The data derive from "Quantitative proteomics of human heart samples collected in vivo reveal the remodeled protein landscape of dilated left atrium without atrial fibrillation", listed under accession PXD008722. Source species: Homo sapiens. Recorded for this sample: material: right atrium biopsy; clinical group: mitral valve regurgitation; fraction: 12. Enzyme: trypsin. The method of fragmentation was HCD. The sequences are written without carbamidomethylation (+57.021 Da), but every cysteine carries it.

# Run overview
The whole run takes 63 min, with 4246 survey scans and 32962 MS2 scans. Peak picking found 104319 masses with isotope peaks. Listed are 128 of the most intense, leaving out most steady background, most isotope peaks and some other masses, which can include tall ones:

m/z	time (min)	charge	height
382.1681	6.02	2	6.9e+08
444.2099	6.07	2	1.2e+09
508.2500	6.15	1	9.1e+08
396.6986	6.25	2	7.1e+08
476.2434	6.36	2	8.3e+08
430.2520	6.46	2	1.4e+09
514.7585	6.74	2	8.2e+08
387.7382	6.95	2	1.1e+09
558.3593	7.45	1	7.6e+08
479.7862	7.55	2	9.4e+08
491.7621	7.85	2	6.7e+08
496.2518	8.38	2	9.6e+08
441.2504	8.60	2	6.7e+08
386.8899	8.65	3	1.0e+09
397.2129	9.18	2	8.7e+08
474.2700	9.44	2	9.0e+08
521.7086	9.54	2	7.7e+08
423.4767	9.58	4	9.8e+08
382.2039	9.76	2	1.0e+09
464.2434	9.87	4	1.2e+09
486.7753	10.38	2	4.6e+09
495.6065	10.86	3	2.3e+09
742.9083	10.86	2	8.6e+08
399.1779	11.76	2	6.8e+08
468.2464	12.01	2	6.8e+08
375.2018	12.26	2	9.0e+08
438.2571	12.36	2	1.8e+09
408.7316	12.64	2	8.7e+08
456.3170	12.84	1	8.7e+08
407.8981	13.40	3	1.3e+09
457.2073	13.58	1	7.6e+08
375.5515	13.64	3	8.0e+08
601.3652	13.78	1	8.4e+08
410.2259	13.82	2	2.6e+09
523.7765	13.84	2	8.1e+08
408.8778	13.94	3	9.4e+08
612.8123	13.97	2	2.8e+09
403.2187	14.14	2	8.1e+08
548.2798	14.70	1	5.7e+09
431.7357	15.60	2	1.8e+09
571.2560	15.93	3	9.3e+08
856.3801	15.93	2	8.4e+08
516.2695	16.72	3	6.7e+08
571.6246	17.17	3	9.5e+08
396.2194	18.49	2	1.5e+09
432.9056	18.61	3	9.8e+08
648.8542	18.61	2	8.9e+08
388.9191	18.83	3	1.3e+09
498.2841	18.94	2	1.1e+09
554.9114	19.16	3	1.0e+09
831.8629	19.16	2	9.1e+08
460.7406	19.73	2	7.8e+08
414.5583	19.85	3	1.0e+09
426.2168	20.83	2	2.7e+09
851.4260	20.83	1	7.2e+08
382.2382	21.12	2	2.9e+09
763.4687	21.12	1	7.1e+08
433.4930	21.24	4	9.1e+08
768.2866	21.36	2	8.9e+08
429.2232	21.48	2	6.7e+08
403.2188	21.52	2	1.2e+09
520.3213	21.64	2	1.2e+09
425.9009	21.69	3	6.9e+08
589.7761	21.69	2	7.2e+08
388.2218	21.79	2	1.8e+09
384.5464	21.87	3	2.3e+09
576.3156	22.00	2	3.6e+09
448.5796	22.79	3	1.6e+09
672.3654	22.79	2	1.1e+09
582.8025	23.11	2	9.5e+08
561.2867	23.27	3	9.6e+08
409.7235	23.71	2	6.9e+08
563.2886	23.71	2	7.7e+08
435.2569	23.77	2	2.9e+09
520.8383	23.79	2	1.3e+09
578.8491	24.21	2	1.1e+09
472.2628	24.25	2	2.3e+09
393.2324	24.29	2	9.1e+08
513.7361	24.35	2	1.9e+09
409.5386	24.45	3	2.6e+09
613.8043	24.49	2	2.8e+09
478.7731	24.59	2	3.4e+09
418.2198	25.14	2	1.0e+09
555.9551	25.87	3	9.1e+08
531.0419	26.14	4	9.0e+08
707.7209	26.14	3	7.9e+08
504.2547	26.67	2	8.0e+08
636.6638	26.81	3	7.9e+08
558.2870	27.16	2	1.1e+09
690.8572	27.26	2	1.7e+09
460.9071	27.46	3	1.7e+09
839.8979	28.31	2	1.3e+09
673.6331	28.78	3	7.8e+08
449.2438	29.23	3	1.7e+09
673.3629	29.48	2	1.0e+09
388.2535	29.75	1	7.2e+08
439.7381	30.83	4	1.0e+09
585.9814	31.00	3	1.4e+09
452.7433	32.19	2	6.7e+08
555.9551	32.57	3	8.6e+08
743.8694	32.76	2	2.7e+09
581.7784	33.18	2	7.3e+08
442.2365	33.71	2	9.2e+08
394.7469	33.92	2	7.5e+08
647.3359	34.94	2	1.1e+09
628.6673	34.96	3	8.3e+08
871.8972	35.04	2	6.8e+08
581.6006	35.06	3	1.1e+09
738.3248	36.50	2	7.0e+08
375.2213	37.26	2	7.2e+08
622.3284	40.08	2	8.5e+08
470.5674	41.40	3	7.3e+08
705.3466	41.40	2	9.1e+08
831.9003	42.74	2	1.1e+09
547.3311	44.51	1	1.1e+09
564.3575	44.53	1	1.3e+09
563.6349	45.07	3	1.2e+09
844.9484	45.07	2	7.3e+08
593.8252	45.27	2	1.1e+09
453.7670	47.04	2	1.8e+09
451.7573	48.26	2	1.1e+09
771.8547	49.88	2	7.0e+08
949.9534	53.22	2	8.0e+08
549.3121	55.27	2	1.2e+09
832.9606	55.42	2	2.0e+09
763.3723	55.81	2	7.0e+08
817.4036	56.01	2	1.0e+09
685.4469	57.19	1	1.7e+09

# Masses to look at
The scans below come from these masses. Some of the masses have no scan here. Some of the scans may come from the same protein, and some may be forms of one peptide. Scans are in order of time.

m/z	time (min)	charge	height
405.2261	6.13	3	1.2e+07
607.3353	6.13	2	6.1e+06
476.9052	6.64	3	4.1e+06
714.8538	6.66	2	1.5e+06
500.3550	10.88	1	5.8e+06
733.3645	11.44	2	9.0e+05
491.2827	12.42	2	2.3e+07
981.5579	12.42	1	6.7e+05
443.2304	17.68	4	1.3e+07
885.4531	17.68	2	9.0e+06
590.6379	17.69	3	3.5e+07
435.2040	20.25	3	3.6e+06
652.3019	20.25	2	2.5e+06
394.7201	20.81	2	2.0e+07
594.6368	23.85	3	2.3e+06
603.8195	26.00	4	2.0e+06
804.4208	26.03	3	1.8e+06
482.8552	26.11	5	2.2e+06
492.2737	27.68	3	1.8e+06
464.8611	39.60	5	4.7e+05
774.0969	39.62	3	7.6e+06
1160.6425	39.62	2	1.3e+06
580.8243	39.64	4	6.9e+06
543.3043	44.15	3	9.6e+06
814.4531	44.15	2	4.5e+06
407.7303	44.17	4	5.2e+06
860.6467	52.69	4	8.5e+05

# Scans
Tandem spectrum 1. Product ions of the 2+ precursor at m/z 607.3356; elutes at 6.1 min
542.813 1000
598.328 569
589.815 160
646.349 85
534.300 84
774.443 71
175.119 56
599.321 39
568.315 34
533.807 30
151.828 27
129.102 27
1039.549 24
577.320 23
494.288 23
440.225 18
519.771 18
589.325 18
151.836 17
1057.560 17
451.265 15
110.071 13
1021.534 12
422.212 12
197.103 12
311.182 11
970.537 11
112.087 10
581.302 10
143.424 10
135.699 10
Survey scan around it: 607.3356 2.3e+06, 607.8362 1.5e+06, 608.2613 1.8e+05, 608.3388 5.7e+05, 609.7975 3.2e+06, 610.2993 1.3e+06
Ion assignments:
  112.087 imm. R-NH3
  175.119 y1
  311.182 internal-PGR
  422.212 b4-H2O
  440.225 b4
  494.288 y9++
  533.807 y10-H2O++
  534.300 y10-NH3++
  542.813 y10++
  568.315 b5
  598.328 precursor-H2O++
  646.349 y6
  774.443 y7
  970.537 y9-NH3
  1021.534 b10-H2O
  1039.549 b10
Assignment: EPGRKPLSSSR, 0.99
Protein: Isoform 10 of Sorbin and SH3 domain-containing protein 2 (SORBS2, O94875-10) (or a close relative)

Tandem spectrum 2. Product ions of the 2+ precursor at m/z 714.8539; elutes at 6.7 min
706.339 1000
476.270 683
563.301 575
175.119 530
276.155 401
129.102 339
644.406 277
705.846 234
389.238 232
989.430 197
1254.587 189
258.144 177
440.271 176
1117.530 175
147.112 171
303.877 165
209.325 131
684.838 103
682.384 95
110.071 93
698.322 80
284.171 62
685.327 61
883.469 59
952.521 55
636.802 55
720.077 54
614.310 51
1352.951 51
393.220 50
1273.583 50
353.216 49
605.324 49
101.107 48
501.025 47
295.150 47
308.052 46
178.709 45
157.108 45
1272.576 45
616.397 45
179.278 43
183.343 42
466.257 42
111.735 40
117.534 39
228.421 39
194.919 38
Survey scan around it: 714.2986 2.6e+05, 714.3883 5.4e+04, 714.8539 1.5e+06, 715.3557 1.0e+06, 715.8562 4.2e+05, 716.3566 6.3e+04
Ion assignments:
  101.107 imm. K
  110.071 imm. H
  157.108 y1-H2O
  175.119 y1
  295.150 y2-NH3
  440.271 y3
  636.802 y10++
  705.846 precursor-H2O++
  706.339 precursor-NH3++
  883.469 y7
  989.430 b8
  1117.530 b9
  1254.587 b10
Assignment: RMEELNSEKHR, 0.98
Protein: Glycogen debranching enzyme (AGL, P35573)

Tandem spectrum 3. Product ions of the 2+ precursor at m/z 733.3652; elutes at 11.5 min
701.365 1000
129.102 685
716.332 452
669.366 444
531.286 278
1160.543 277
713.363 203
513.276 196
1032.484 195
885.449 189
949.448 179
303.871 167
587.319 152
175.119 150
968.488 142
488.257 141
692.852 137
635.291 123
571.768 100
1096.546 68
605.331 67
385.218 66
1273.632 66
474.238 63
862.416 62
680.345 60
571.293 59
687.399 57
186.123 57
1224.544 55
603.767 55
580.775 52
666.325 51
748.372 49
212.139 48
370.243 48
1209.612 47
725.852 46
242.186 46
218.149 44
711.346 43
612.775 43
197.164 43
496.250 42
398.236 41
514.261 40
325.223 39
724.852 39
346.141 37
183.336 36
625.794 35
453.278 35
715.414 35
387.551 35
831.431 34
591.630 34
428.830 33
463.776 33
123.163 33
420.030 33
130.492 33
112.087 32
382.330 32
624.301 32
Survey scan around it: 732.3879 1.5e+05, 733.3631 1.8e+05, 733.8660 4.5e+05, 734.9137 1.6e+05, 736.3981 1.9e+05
Ion assignments:
  112.087 imm. R-NH3
  175.119 y1
  242.186 b2
  370.243 b3
  453.278 b4-CH4SO
  488.257 y4
  571.293 y5-CH4SO
  580.775 y10-CH4SO++
  603.767 y10-H2O++
  612.775 y10++
  635.291 y5
  701.365 precursor-CH4SO++
  724.852 precursor-NH3++
  748.372 y6
  831.431 b7
  862.416 y7
  885.449 y8-CH4SO
  949.448 y8
  1032.484 y9-CH4SO
  1160.543 y10-CH4SO
  1224.544 y10
  1273.632 y11-CH4SO
Assignment: KIQM[+15.9949]SNLM[+15.9949]NQAR, 0.90
Protein: V-type proton ATPase subunit E 1 (ATP6V1E1, P36543)

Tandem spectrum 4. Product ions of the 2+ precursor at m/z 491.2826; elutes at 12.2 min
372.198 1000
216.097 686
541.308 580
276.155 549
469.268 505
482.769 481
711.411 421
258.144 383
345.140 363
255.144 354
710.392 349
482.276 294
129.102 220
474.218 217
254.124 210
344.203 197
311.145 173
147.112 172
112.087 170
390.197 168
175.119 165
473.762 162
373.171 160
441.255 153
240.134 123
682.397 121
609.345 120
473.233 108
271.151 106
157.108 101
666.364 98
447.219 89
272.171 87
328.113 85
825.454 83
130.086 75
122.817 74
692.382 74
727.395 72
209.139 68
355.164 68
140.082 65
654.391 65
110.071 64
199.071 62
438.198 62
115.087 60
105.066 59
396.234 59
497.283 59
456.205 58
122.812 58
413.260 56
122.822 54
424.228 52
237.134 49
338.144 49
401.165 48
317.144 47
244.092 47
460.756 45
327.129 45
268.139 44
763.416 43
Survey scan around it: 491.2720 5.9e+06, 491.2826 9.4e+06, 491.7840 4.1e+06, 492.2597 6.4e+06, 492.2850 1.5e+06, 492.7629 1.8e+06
Ion assignments:
  112.087 imm. R-NH3
  157.108 y1-H2O
  175.119 y1
  254.124 b2-NH3
  255.144 y2-NH3
  271.151 b2
  272.171 y2
  311.145 b3-NH3
  413.260 a4
  424.228 b4-NH3
  441.255 b4
  482.276 precursor-H2O++
  482.769 precursor-NH3++
  541.308 y5
  609.345 b6
  654.391 y6
  682.397 a7
  692.382 b7-H2O
  710.392 b7
  711.411 y7
Assignment: NRGIPATPR, 0.99
Protein: Glycogen debranching enzyme (AGL, P35573)

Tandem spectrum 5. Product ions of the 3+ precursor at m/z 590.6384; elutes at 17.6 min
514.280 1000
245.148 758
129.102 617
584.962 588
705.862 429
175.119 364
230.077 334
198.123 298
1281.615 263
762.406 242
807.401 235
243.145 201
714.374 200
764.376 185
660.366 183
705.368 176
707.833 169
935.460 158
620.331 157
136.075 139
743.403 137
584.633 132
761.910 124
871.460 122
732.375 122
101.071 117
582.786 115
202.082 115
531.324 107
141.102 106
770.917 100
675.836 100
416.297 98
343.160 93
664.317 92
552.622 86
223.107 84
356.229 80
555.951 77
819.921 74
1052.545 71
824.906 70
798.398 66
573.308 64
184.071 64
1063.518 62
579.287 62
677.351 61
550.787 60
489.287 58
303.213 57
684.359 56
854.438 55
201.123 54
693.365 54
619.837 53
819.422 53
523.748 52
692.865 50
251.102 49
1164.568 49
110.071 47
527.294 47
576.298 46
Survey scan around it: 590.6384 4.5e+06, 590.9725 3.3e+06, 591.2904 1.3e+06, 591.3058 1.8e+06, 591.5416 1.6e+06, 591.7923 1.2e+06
Ion assignments:
  101.071 imm. Q
  175.119 y1
  202.082 a2
  230.077 b2
  245.148 y4++
  343.160 b3
  489.287 y4
  514.280 y14+++
  552.622 y15+++
  584.633 precursor-H2O+++
  584.962 precursor-NH3+++
  619.837 y11-H2O++
  620.331 y11-NH3++
  677.351 y12-NH3++
  705.368 y13-H2O++
  705.862 y13-NH3++
  714.374 y13++
  732.375 y6
  761.910 y14-H2O++
  762.406 y14-NH3++
  770.917 y14++
  798.398 b15++
  819.422 y15-H2O++
  819.921 y15-NH3++
  1281.615 b12
Assignment: NDLGNPRGTLQDGTRR, 0.90
Protein: All-trans-retinol dehydrogenase [NAD(+)] ADH1B (ADH1B, P00325) (or a close relative)

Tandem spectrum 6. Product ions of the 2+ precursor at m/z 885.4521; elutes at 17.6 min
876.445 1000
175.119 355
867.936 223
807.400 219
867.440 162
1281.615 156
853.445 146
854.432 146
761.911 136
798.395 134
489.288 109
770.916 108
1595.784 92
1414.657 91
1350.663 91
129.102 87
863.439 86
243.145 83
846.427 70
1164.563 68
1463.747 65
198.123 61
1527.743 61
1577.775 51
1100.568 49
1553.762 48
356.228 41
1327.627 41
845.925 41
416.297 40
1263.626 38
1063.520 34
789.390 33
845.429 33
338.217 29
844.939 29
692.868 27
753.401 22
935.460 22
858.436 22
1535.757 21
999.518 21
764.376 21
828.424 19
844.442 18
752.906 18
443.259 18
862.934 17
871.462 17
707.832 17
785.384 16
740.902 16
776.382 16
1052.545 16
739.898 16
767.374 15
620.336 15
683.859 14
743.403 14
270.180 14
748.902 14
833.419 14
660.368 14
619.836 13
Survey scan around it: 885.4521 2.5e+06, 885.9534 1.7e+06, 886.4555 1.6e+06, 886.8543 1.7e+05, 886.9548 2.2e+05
The same neutral mass as scan 5, in a different charge state and at about the same time. The peaks in common include that scan's b12, b15++, y1, y4 and y14++.
Ion assignments:
  175.119 y1
  489.288 y4
  619.836 y11-H2O++
  620.336 y11-H2O++ isotope
  761.911 y14-H2O++
  767.374 b7
  770.916 y14++
  789.390 b15-H2O++
  798.395 b15++
  828.424 y15++
  876.445 precursor-H2O++
  1281.615 b12
  1577.775 b15-H2O
  1595.784 b15
Assignment: NDLGNPRGTLQDGTRR, 0.90
Protein: All-trans-retinol dehydrogenase [NAD(+)] ADH1B (ADH1B, P00325) (or a close relative)

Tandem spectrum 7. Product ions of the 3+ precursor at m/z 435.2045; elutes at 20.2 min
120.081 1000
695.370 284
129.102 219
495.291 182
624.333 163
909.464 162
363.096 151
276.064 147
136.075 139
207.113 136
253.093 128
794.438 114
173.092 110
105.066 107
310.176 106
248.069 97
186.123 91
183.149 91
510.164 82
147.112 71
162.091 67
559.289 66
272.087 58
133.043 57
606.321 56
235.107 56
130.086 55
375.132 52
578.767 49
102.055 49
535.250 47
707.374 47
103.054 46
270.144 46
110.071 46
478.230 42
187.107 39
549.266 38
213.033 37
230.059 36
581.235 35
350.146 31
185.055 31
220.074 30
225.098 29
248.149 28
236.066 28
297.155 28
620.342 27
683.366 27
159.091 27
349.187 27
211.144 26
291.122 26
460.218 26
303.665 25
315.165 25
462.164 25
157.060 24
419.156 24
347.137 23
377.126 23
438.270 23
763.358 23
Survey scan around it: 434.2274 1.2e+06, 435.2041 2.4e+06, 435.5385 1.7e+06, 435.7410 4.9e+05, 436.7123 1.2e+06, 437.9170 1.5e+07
Ion assignments:
  102.055 imm. E
  120.081 imm. F
  129.102 y1-H2O
  130.086 y1-NH3
  133.043 imm. C(cam)
  136.075 imm. Y
  147.112 y1
  186.123 internal-GK
  207.113 a2
  220.074 internal-SC-CO
  230.059 internal-SC-H2O
  235.107 b2
  248.069 internal-SC
  248.149 y4++
  276.064 internal-CD
  297.155 internal-EGK-H2O
  303.665 y5-H2O++
  310.176 y2
  315.165 internal-EGK
  349.187 internal-GKY
  363.096 internal-SCD
  375.132 internal-CDV
  377.126 b3-H2O
  438.270 y3
  462.164 internal-SCDV
  478.230 internal-EGKY
  495.291 y4
  510.164 b4
  535.250 y9++
  578.767 y10++
  606.321 y5-H2O
  624.333 y5
  695.370 y6
  794.438 y7
  909.464 y8
Assignment: FSCDVAEGKYK, 0.99
Protein: Glycogen debranching enzyme (AGL, P35573)

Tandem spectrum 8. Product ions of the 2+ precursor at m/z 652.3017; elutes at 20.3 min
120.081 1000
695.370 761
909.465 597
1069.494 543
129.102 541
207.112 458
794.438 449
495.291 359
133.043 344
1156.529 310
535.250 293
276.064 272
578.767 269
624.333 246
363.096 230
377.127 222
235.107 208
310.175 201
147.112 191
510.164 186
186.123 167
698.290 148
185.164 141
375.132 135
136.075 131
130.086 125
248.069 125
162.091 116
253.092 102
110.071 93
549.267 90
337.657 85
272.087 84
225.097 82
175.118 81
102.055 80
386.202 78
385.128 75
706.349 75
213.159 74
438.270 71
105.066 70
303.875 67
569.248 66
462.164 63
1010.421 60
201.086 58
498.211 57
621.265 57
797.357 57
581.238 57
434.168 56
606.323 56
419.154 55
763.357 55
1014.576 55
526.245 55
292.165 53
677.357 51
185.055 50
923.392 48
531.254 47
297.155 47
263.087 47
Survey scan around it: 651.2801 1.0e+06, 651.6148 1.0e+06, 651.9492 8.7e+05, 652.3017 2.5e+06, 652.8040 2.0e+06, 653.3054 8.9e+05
Same neutral mass as scan 7, at another charge and at about the same time. Recurring here: scan 7's y3, y4, y5, y6, y7, y8, y9++ and y10++.
Ion assignments:
  102.055 imm. E
  120.081 imm. F
  129.102 y1-H2O
  130.086 y1-NH3
  133.043 imm. C(cam)
  136.075 imm. Y
  147.112 y1
  186.123 internal-GK
  201.086 internal-AE
  207.112 a2
  235.107 b2
  248.069 internal-SC
  276.064 internal-CD
  292.165 y2-H2O
  310.175 y2
  363.096 internal-SCD
  375.132 internal-CDV
  377.127 b3-H2O
  386.202 internal-AEGK
  438.270 y3
  462.164 internal-SCDV
  495.291 y4
  510.164 b4
  526.245 y9-H2O++
  535.250 y9++
  578.767 y10++
  606.323 y5-H2O
  624.333 y5
  677.357 y6-H2O
  695.370 y6
  794.438 y7
  909.465 y8
  1069.494 y9
  1156.529 y10
Assignment: FSCDVAEGKYK, 0.99
Protein: Glycogen debranching enzyme (AGL, P35573)

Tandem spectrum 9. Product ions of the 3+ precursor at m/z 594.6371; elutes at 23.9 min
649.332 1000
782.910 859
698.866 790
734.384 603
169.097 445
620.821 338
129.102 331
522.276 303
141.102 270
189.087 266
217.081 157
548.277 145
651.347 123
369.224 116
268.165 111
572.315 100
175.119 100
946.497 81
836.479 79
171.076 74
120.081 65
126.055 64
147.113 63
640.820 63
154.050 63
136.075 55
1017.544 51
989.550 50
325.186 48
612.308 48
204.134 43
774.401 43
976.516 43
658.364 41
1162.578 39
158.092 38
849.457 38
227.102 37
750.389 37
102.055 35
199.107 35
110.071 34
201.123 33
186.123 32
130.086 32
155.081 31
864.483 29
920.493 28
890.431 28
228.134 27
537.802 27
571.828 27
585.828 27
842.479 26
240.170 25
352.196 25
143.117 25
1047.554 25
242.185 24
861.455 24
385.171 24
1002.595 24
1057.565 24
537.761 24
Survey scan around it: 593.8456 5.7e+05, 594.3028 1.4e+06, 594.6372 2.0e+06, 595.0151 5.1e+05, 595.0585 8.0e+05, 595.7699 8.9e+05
Ion assignments:
  102.055 imm. E
  141.102 internal-PA-CO
  155.081 internal-GP
  158.092 y1-NH3
  169.097 internal-PA
  175.119 y1
  189.087 a2
  199.107 internal-EP-CO
  217.081 b2
  227.102 internal-EP
  228.134 internal-AVG
  268.165 internal-PAV
  325.186 internal-PAVG
  385.171 b4
  522.276 y16+++
  548.277 y5
  612.308 y12-NH3++
  620.821 y12++
  640.820 y13-NH3++
  649.332 y13++
  698.866 y14++
  734.384 y15++
  774.401 y16-NH3++
  782.910 y16++
  890.431 y9
Assignment: SEPAVGPPRGLGDQSASR with an M+1 precursor, 0.90
Protein: Isoform 10 of Sorbin and SH3 domain-containing protein 2 (SORBS2, O94875-10) (or a close relative)

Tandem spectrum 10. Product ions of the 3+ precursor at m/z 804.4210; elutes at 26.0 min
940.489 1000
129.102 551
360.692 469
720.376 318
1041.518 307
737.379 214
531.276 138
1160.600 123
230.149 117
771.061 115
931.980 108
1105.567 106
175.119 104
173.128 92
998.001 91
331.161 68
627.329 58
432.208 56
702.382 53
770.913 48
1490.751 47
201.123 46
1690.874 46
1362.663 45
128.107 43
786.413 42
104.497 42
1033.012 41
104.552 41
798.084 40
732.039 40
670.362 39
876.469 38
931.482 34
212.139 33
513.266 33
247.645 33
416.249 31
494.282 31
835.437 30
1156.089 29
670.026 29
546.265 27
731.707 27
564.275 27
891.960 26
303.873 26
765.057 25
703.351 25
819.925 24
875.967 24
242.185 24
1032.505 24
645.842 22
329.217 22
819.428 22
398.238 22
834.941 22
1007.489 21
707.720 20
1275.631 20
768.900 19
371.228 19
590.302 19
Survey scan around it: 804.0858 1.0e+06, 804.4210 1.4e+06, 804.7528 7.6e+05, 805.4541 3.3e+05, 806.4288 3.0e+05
Ion assignments:
  173.128 a2
  175.119 y1
  201.123 b2
  212.139 internal-TK-H2O
  230.149 internal-TK
  247.645 y3++
  329.217 b3
  331.161 internal-KSD
  360.692 y5++
  398.238 b4-H2O
  416.249 b4
  432.208 internal-TKSD
  494.282 y3
  513.266 b5-H2O
  531.276 b5
  546.265 internal-PEYR
  590.302 internal-PNQHL
  645.842 y10++
  702.382 y11++
  703.351 y5-NH3
  720.376 y5
  737.379 y18+++
  770.913 y12++
  771.061 y19+++
  798.084 precursor-H2O+++
  834.941 y13++
  835.437 y13++ isotope
  891.960 y14++
  931.482 y15-H2O++
  931.980 y15-NH3++
  940.489 y15++
  998.001 y16++
  1007.489 b9
  1032.505 y17-H2O++
  1033.012 y17-NH3++
  1041.518 y17++
  1105.567 y18++
  1156.089 y19++
  1690.874 b15
Assignment: VTKSDPNQHLTIIQDPEYRR with an M+1 precursor, 0.99
Protein: Glycogen debranching enzyme (AGL, P35573)

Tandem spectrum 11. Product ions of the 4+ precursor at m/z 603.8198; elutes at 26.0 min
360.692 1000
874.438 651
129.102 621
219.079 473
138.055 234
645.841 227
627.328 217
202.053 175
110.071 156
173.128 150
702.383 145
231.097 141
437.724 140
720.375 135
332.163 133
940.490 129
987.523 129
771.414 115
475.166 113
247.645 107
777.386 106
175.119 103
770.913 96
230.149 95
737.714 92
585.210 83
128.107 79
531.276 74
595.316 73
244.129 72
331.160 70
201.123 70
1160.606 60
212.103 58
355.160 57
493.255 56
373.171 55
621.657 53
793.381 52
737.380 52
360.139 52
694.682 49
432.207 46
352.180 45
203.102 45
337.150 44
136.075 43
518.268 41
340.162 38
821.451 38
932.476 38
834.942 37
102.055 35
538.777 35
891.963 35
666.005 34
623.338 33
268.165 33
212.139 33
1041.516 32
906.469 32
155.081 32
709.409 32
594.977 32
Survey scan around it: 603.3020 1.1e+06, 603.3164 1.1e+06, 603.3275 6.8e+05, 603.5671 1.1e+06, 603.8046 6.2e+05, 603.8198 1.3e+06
Ion assignments:
  102.055 imm. E
  110.071 imm. H
  136.075 imm. Y
  173.128 a2
  175.119 y1
  201.123 b2
  212.103 internal-PN
  212.139 internal-TK-H2O
  230.149 internal-TK
  247.645 y3++
  331.160 internal-KSD
  340.162 internal-PNQ
  352.180 y5-NH3++
  360.692 y5++
  432.207 internal-TKSD
  531.276 b5
  538.777 y8++
  594.977 y14+++
  595.316 y9++
  627.328 y15+++
  645.841 y10++
  694.682 y17+++
  702.383 y11++
  720.375 y5
  737.380 y18+++
  737.714 y18+++ isotope
  770.913 y12++
  771.414 y12++ isotope
  834.942 y13++
  891.963 y14++
  940.490 y15++
  1041.516 y17++
Assignment: VTKSDPNQHLTIIQDPEYRR with an M+2 precursor, 0.99
Protein: Glycogen debranching enzyme (AGL, P35573)

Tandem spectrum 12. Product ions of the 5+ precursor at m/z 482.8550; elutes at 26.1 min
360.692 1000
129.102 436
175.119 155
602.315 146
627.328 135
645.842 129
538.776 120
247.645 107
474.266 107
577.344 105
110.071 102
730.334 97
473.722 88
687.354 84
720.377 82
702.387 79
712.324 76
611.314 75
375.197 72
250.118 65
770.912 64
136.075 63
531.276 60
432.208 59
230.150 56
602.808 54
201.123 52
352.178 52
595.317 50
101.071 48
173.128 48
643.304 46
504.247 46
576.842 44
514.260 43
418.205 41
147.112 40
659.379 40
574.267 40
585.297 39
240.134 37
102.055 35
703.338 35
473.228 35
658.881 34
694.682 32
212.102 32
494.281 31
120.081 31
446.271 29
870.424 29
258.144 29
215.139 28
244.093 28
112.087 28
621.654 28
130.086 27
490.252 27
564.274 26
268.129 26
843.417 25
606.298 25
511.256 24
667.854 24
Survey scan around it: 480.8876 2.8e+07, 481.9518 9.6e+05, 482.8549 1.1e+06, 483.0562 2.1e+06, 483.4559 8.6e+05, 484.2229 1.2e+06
Ion assignments:
  101.071 imm. Q
  102.055 imm. E
  110.071 imm. H
  112.087 imm. R-NH3
  136.075 imm. Y
  173.128 a2
  175.119 y1
  201.123 b2
  212.102 internal-PN
  215.139 internal-LT
  230.150 internal-TK
  244.093 internal-QD
  247.645 y3++
  352.178 y5-NH3++
  360.692 y5++
  418.205 y6++
  432.208 internal-TKSD
  473.228 y7-H2O++
  473.722 y7-NH3++
  494.281 y3
  504.247 b9++
  531.276 b5
  538.776 y8++
  595.317 y9++
  606.298 y4-NH3
  611.314 b11++
  627.328 y15+++
  645.842 y10++
  667.854 b12++
  694.682 y17+++
  702.387 y11++
  720.377 y5
  770.912 y12++
  870.424 b8
Assignment: VTKSDPNQHLTIIQDPEYRR, 0.99
Protein: Glycogen debranching enzyme (AGL, P35573)
Apparently also in the isolation window: RELDESLQVAER (3+), giving y3 375.197, y4 474.266, b4 514.260, b5 643.304, b6 730.334, b7 843.417

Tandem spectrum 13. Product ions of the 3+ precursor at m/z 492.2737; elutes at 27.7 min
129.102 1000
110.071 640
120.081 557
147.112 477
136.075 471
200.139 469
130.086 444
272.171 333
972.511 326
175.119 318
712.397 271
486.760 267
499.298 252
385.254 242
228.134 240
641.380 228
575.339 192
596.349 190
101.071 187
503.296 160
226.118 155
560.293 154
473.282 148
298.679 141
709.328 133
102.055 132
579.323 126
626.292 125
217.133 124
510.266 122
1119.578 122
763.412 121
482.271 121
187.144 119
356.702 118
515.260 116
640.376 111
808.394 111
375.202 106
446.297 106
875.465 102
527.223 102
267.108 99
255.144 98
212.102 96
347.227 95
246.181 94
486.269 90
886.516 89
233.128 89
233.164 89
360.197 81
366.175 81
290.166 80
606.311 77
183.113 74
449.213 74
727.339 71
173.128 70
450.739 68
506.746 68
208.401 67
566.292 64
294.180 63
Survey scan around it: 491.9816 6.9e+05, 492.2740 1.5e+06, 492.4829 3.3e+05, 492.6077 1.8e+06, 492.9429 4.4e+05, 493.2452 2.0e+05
Ion assignments:
  102.055 imm. E
  110.071 imm. H
  120.081 imm. F
  129.102 y1-H2O
  130.086 y1-NH3
  136.075 imm. Y
  147.112 y1
  200.139 internal-NI-CO
  226.118 b2-NH3
  228.134 internal-NI
  246.181 y2
  267.108 internal-HE
  347.227 y3
  356.702 y6++
  366.175 internal-HEV
  375.202 internal-NIF
  446.297 y4
  450.739 b7++
  486.269 precursor-H2O+++
  486.760 y8++
  503.296 b4
  506.746 b8-NH3++
  515.260 b8++
  527.223 internal-PYHE
  560.293 y9++
  575.339 y5
  606.311 b10-H2O++
  626.292 internal-PYHEV
  712.397 y6
  727.339 internal-PYHEVT
  763.412 b6
  875.465 y7
  972.511 y8
  1119.578 y9
Assignment: KNIFPYHEVTVK, 0.99
Protein: Glycogen debranching enzyme (AGL, P35573)

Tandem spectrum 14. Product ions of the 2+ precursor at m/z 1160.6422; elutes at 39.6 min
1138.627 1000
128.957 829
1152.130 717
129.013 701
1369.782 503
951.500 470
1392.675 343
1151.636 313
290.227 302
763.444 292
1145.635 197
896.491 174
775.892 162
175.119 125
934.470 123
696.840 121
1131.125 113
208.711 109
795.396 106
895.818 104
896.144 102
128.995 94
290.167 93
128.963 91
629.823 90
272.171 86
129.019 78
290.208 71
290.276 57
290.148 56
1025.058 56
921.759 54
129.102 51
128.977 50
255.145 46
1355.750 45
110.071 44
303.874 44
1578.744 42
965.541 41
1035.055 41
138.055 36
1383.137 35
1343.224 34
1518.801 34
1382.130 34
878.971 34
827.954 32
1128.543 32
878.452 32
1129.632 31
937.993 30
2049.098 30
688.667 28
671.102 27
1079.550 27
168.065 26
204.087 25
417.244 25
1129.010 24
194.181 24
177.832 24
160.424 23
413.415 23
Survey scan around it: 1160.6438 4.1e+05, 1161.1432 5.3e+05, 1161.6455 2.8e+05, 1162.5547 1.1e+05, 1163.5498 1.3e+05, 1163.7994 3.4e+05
Ion assignments:
  110.071 imm. H
  175.119 y1
  255.145 y2-NH3
  272.171 y2
  763.444 y14++
  795.396 b7
  827.954 b15++
  896.491 y16++
  934.470 b8-NH3
  951.500 b8
  965.541 y9
  1025.058 b19++
  1151.636 precursor-H2O++
  1152.130 precursor-NH3++
  1355.750 b12
  1369.782 y13
  2049.098 b19
Assignment: SSILQHERPPPLPTTPTPVPR, 0.90
Protein: Isoform 10 of Sorbin and SH3 domain-containing protein 2 (SORBS2, O94875-10) (or a close relative)

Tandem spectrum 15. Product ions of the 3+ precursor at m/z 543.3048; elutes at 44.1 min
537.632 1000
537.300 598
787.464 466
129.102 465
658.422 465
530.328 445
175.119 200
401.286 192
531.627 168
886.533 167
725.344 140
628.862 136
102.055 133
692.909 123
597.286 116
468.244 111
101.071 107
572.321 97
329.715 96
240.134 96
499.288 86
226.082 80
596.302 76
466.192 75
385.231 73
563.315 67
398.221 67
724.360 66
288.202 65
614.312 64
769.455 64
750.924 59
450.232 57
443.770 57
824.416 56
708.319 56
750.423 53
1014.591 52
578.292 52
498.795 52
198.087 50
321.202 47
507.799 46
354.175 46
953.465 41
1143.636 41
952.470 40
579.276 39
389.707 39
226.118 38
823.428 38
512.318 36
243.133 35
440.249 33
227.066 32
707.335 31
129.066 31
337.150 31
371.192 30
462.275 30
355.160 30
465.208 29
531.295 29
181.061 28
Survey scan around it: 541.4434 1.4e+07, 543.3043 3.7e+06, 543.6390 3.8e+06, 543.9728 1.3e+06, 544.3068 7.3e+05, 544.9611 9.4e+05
Ion assignments:
  101.071 a2
  102.055 imm. E
  129.066 b2
  129.102 y1-H2O
  226.082 b3-H2O
  243.133 internal-IE
  321.202 y5-NH3++
  329.715 y5++
  354.175 b4-H2O
  355.160 b4-NH3
  371.192 internal-IEGA
  443.770 y7++
  462.275 y12+++
  468.244 b5-NH3
  498.795 y9-H2O++
  499.288 y9-NH3++
  507.799 y9++
  512.318 internal-IREI
  537.300 precursor-H2O+++
  537.632 precursor-NH3+++
  563.315 y10-H2O++
  572.321 y10++
  596.302 b6-H2O
  597.286 b6-NH3
  614.312 b6
  628.862 y11++
  658.422 y5
  692.909 y12++
  724.360 b8-H2O
  725.344 b8-NH3
  750.423 y13++
  750.924 y13++ isotope
  886.533 y7
  952.470 b10-H2O
  1014.591 y9
  1143.636 y10
Assignment: GADKIEGAIDIREIK, 0.99
Protein: 1-phosphatidylinositol 4,5-bisphosphate phosphodiesterase gamma-1 (PLCG1, P19174)

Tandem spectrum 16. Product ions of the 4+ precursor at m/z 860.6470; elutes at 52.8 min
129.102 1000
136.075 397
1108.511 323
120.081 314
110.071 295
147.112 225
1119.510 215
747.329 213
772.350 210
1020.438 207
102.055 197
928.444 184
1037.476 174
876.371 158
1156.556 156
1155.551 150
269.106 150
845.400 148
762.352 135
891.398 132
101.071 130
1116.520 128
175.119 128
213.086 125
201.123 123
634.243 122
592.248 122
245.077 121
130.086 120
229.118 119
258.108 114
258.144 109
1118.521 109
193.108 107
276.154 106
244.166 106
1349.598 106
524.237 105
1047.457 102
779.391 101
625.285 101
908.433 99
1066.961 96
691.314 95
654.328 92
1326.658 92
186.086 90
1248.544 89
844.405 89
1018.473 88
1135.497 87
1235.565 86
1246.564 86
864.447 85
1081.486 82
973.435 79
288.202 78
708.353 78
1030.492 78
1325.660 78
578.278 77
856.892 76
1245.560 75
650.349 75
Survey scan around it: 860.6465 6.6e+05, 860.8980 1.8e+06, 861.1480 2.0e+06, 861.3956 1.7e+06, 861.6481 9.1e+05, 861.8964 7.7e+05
Ion assignments:
  101.071 imm. Q
  102.055 imm. E
  110.071 imm. H
  120.081 imm. F
  129.102 y1-H2O
  130.086 y1-NH3
  147.112 y1
  258.144 y2-H2O
  269.106 b2
  276.154 y2
  634.243 b5
  650.349 y5
  654.328 y11++
  747.329 b6
  779.391 y6
  876.371 b7
  891.398 y7-NH3
  908.433 y7
  1037.476 y8
  1066.961 b18++
  1108.511 y9
  1118.521 y19++
Assignment: HMM[+15.9949]AFIEQEANEKAEEIDAKAEEEFNIEK, 0.85 or another sequence or form, 0.15
Protein: V-type proton ATPase subunit E 1 (ATP6V1E1, P36543) (or a close relative)

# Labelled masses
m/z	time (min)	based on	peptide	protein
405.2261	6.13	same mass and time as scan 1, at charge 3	EPGRKPLSSSR	SORBS2 (or a close relative)
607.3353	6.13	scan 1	EPGRKPLSSSR	SORBS2 (or a close relative)
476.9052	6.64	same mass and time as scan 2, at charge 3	RMEELNSEKHR	AGL
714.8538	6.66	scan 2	RMEELNSEKHR	AGL
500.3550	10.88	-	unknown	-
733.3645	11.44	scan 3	KIQM[+15.9949]SNLM[+15.9949]NQAR	ATP6V1E1
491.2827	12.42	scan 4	NRGIPATPR	AGL
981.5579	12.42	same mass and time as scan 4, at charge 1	NRGIPATPR	AGL
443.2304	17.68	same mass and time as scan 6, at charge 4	NDLGNPRGTLQDGTRR	ADH1B (or a close relative)
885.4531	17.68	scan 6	NDLGNPRGTLQDGTRR	ADH1B (or a close relative)
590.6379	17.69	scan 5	NDLGNPRGTLQDGTRR	ADH1B (or a close relative)
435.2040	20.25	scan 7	FSCDVAEGKYK	AGL
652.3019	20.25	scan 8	FSCDVAEGKYK	AGL
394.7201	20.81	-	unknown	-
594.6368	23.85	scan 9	SEPAVGPPRGLGDQSASR with an M+1 precursor	SORBS2 (or a close relative)
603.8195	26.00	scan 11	VTKSDPNQHLTIIQDPEYRR with an M+2 precursor	AGL
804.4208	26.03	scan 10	VTKSDPNQHLTIIQDPEYRR with an M+1 precursor	AGL
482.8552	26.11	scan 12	VTKSDPNQHLTIIQDPEYRR	AGL
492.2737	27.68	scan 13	KNIFPYHEVTVK	AGL
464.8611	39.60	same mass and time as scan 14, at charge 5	SSILQHERPPPLPTTPTPVPR	SORBS2 (or a close relative)
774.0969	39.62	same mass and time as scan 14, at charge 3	SSILQHERPPPLPTTPTPVPR	SORBS2 (or a close relative)
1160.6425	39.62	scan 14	SSILQHERPPPLPTTPTPVPR	SORBS2 (or a close relative)
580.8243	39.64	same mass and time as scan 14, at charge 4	SSILQHERPPPLPTTPTPVPR	SORBS2 (or a close relative)
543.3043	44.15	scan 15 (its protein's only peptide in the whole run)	GADKIEGAIDIREIK	PLCG1 (rests on one peptide)
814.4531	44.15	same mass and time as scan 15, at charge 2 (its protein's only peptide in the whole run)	GADKIEGAIDIREIK	PLCG1 (rests on one peptide)
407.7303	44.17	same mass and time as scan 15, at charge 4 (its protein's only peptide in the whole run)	GADKIEGAIDIREIK	PLCG1 (rests on one peptide)
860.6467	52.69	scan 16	HMM[+15.9949]AFIEQEANEKAEEIDAKAEEEFNIEK	ATP6V1E1 (or a close relative)

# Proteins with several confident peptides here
- Scans 1, 9 and 14: 3 peptides of Isoform 10 of Sorbin and SH3 domain-containing protein 2 (SORBS2, O94875-10). These scans cover residues 399-430 and 510-527 of its 824 residues. Each could also come from a close relative.
- Scans 2, 4, 7, 8, 10, 11, 12 and 13: 5 peptides of Glycogen debranching enzyme (AGL, P35573). These scans cover residues 257-267, 324-343, 377-387, 1271-1279 and 1303-1314 of its 1532 residues.
- Scans 3 and 16: 2 peptides of V-type proton ATPase subunit E 1 (ATP6V1E1, P36543). These scans cover residues 14-42 and 69-80 of its 226 residues. 1 of the peptides could also come from a close relative.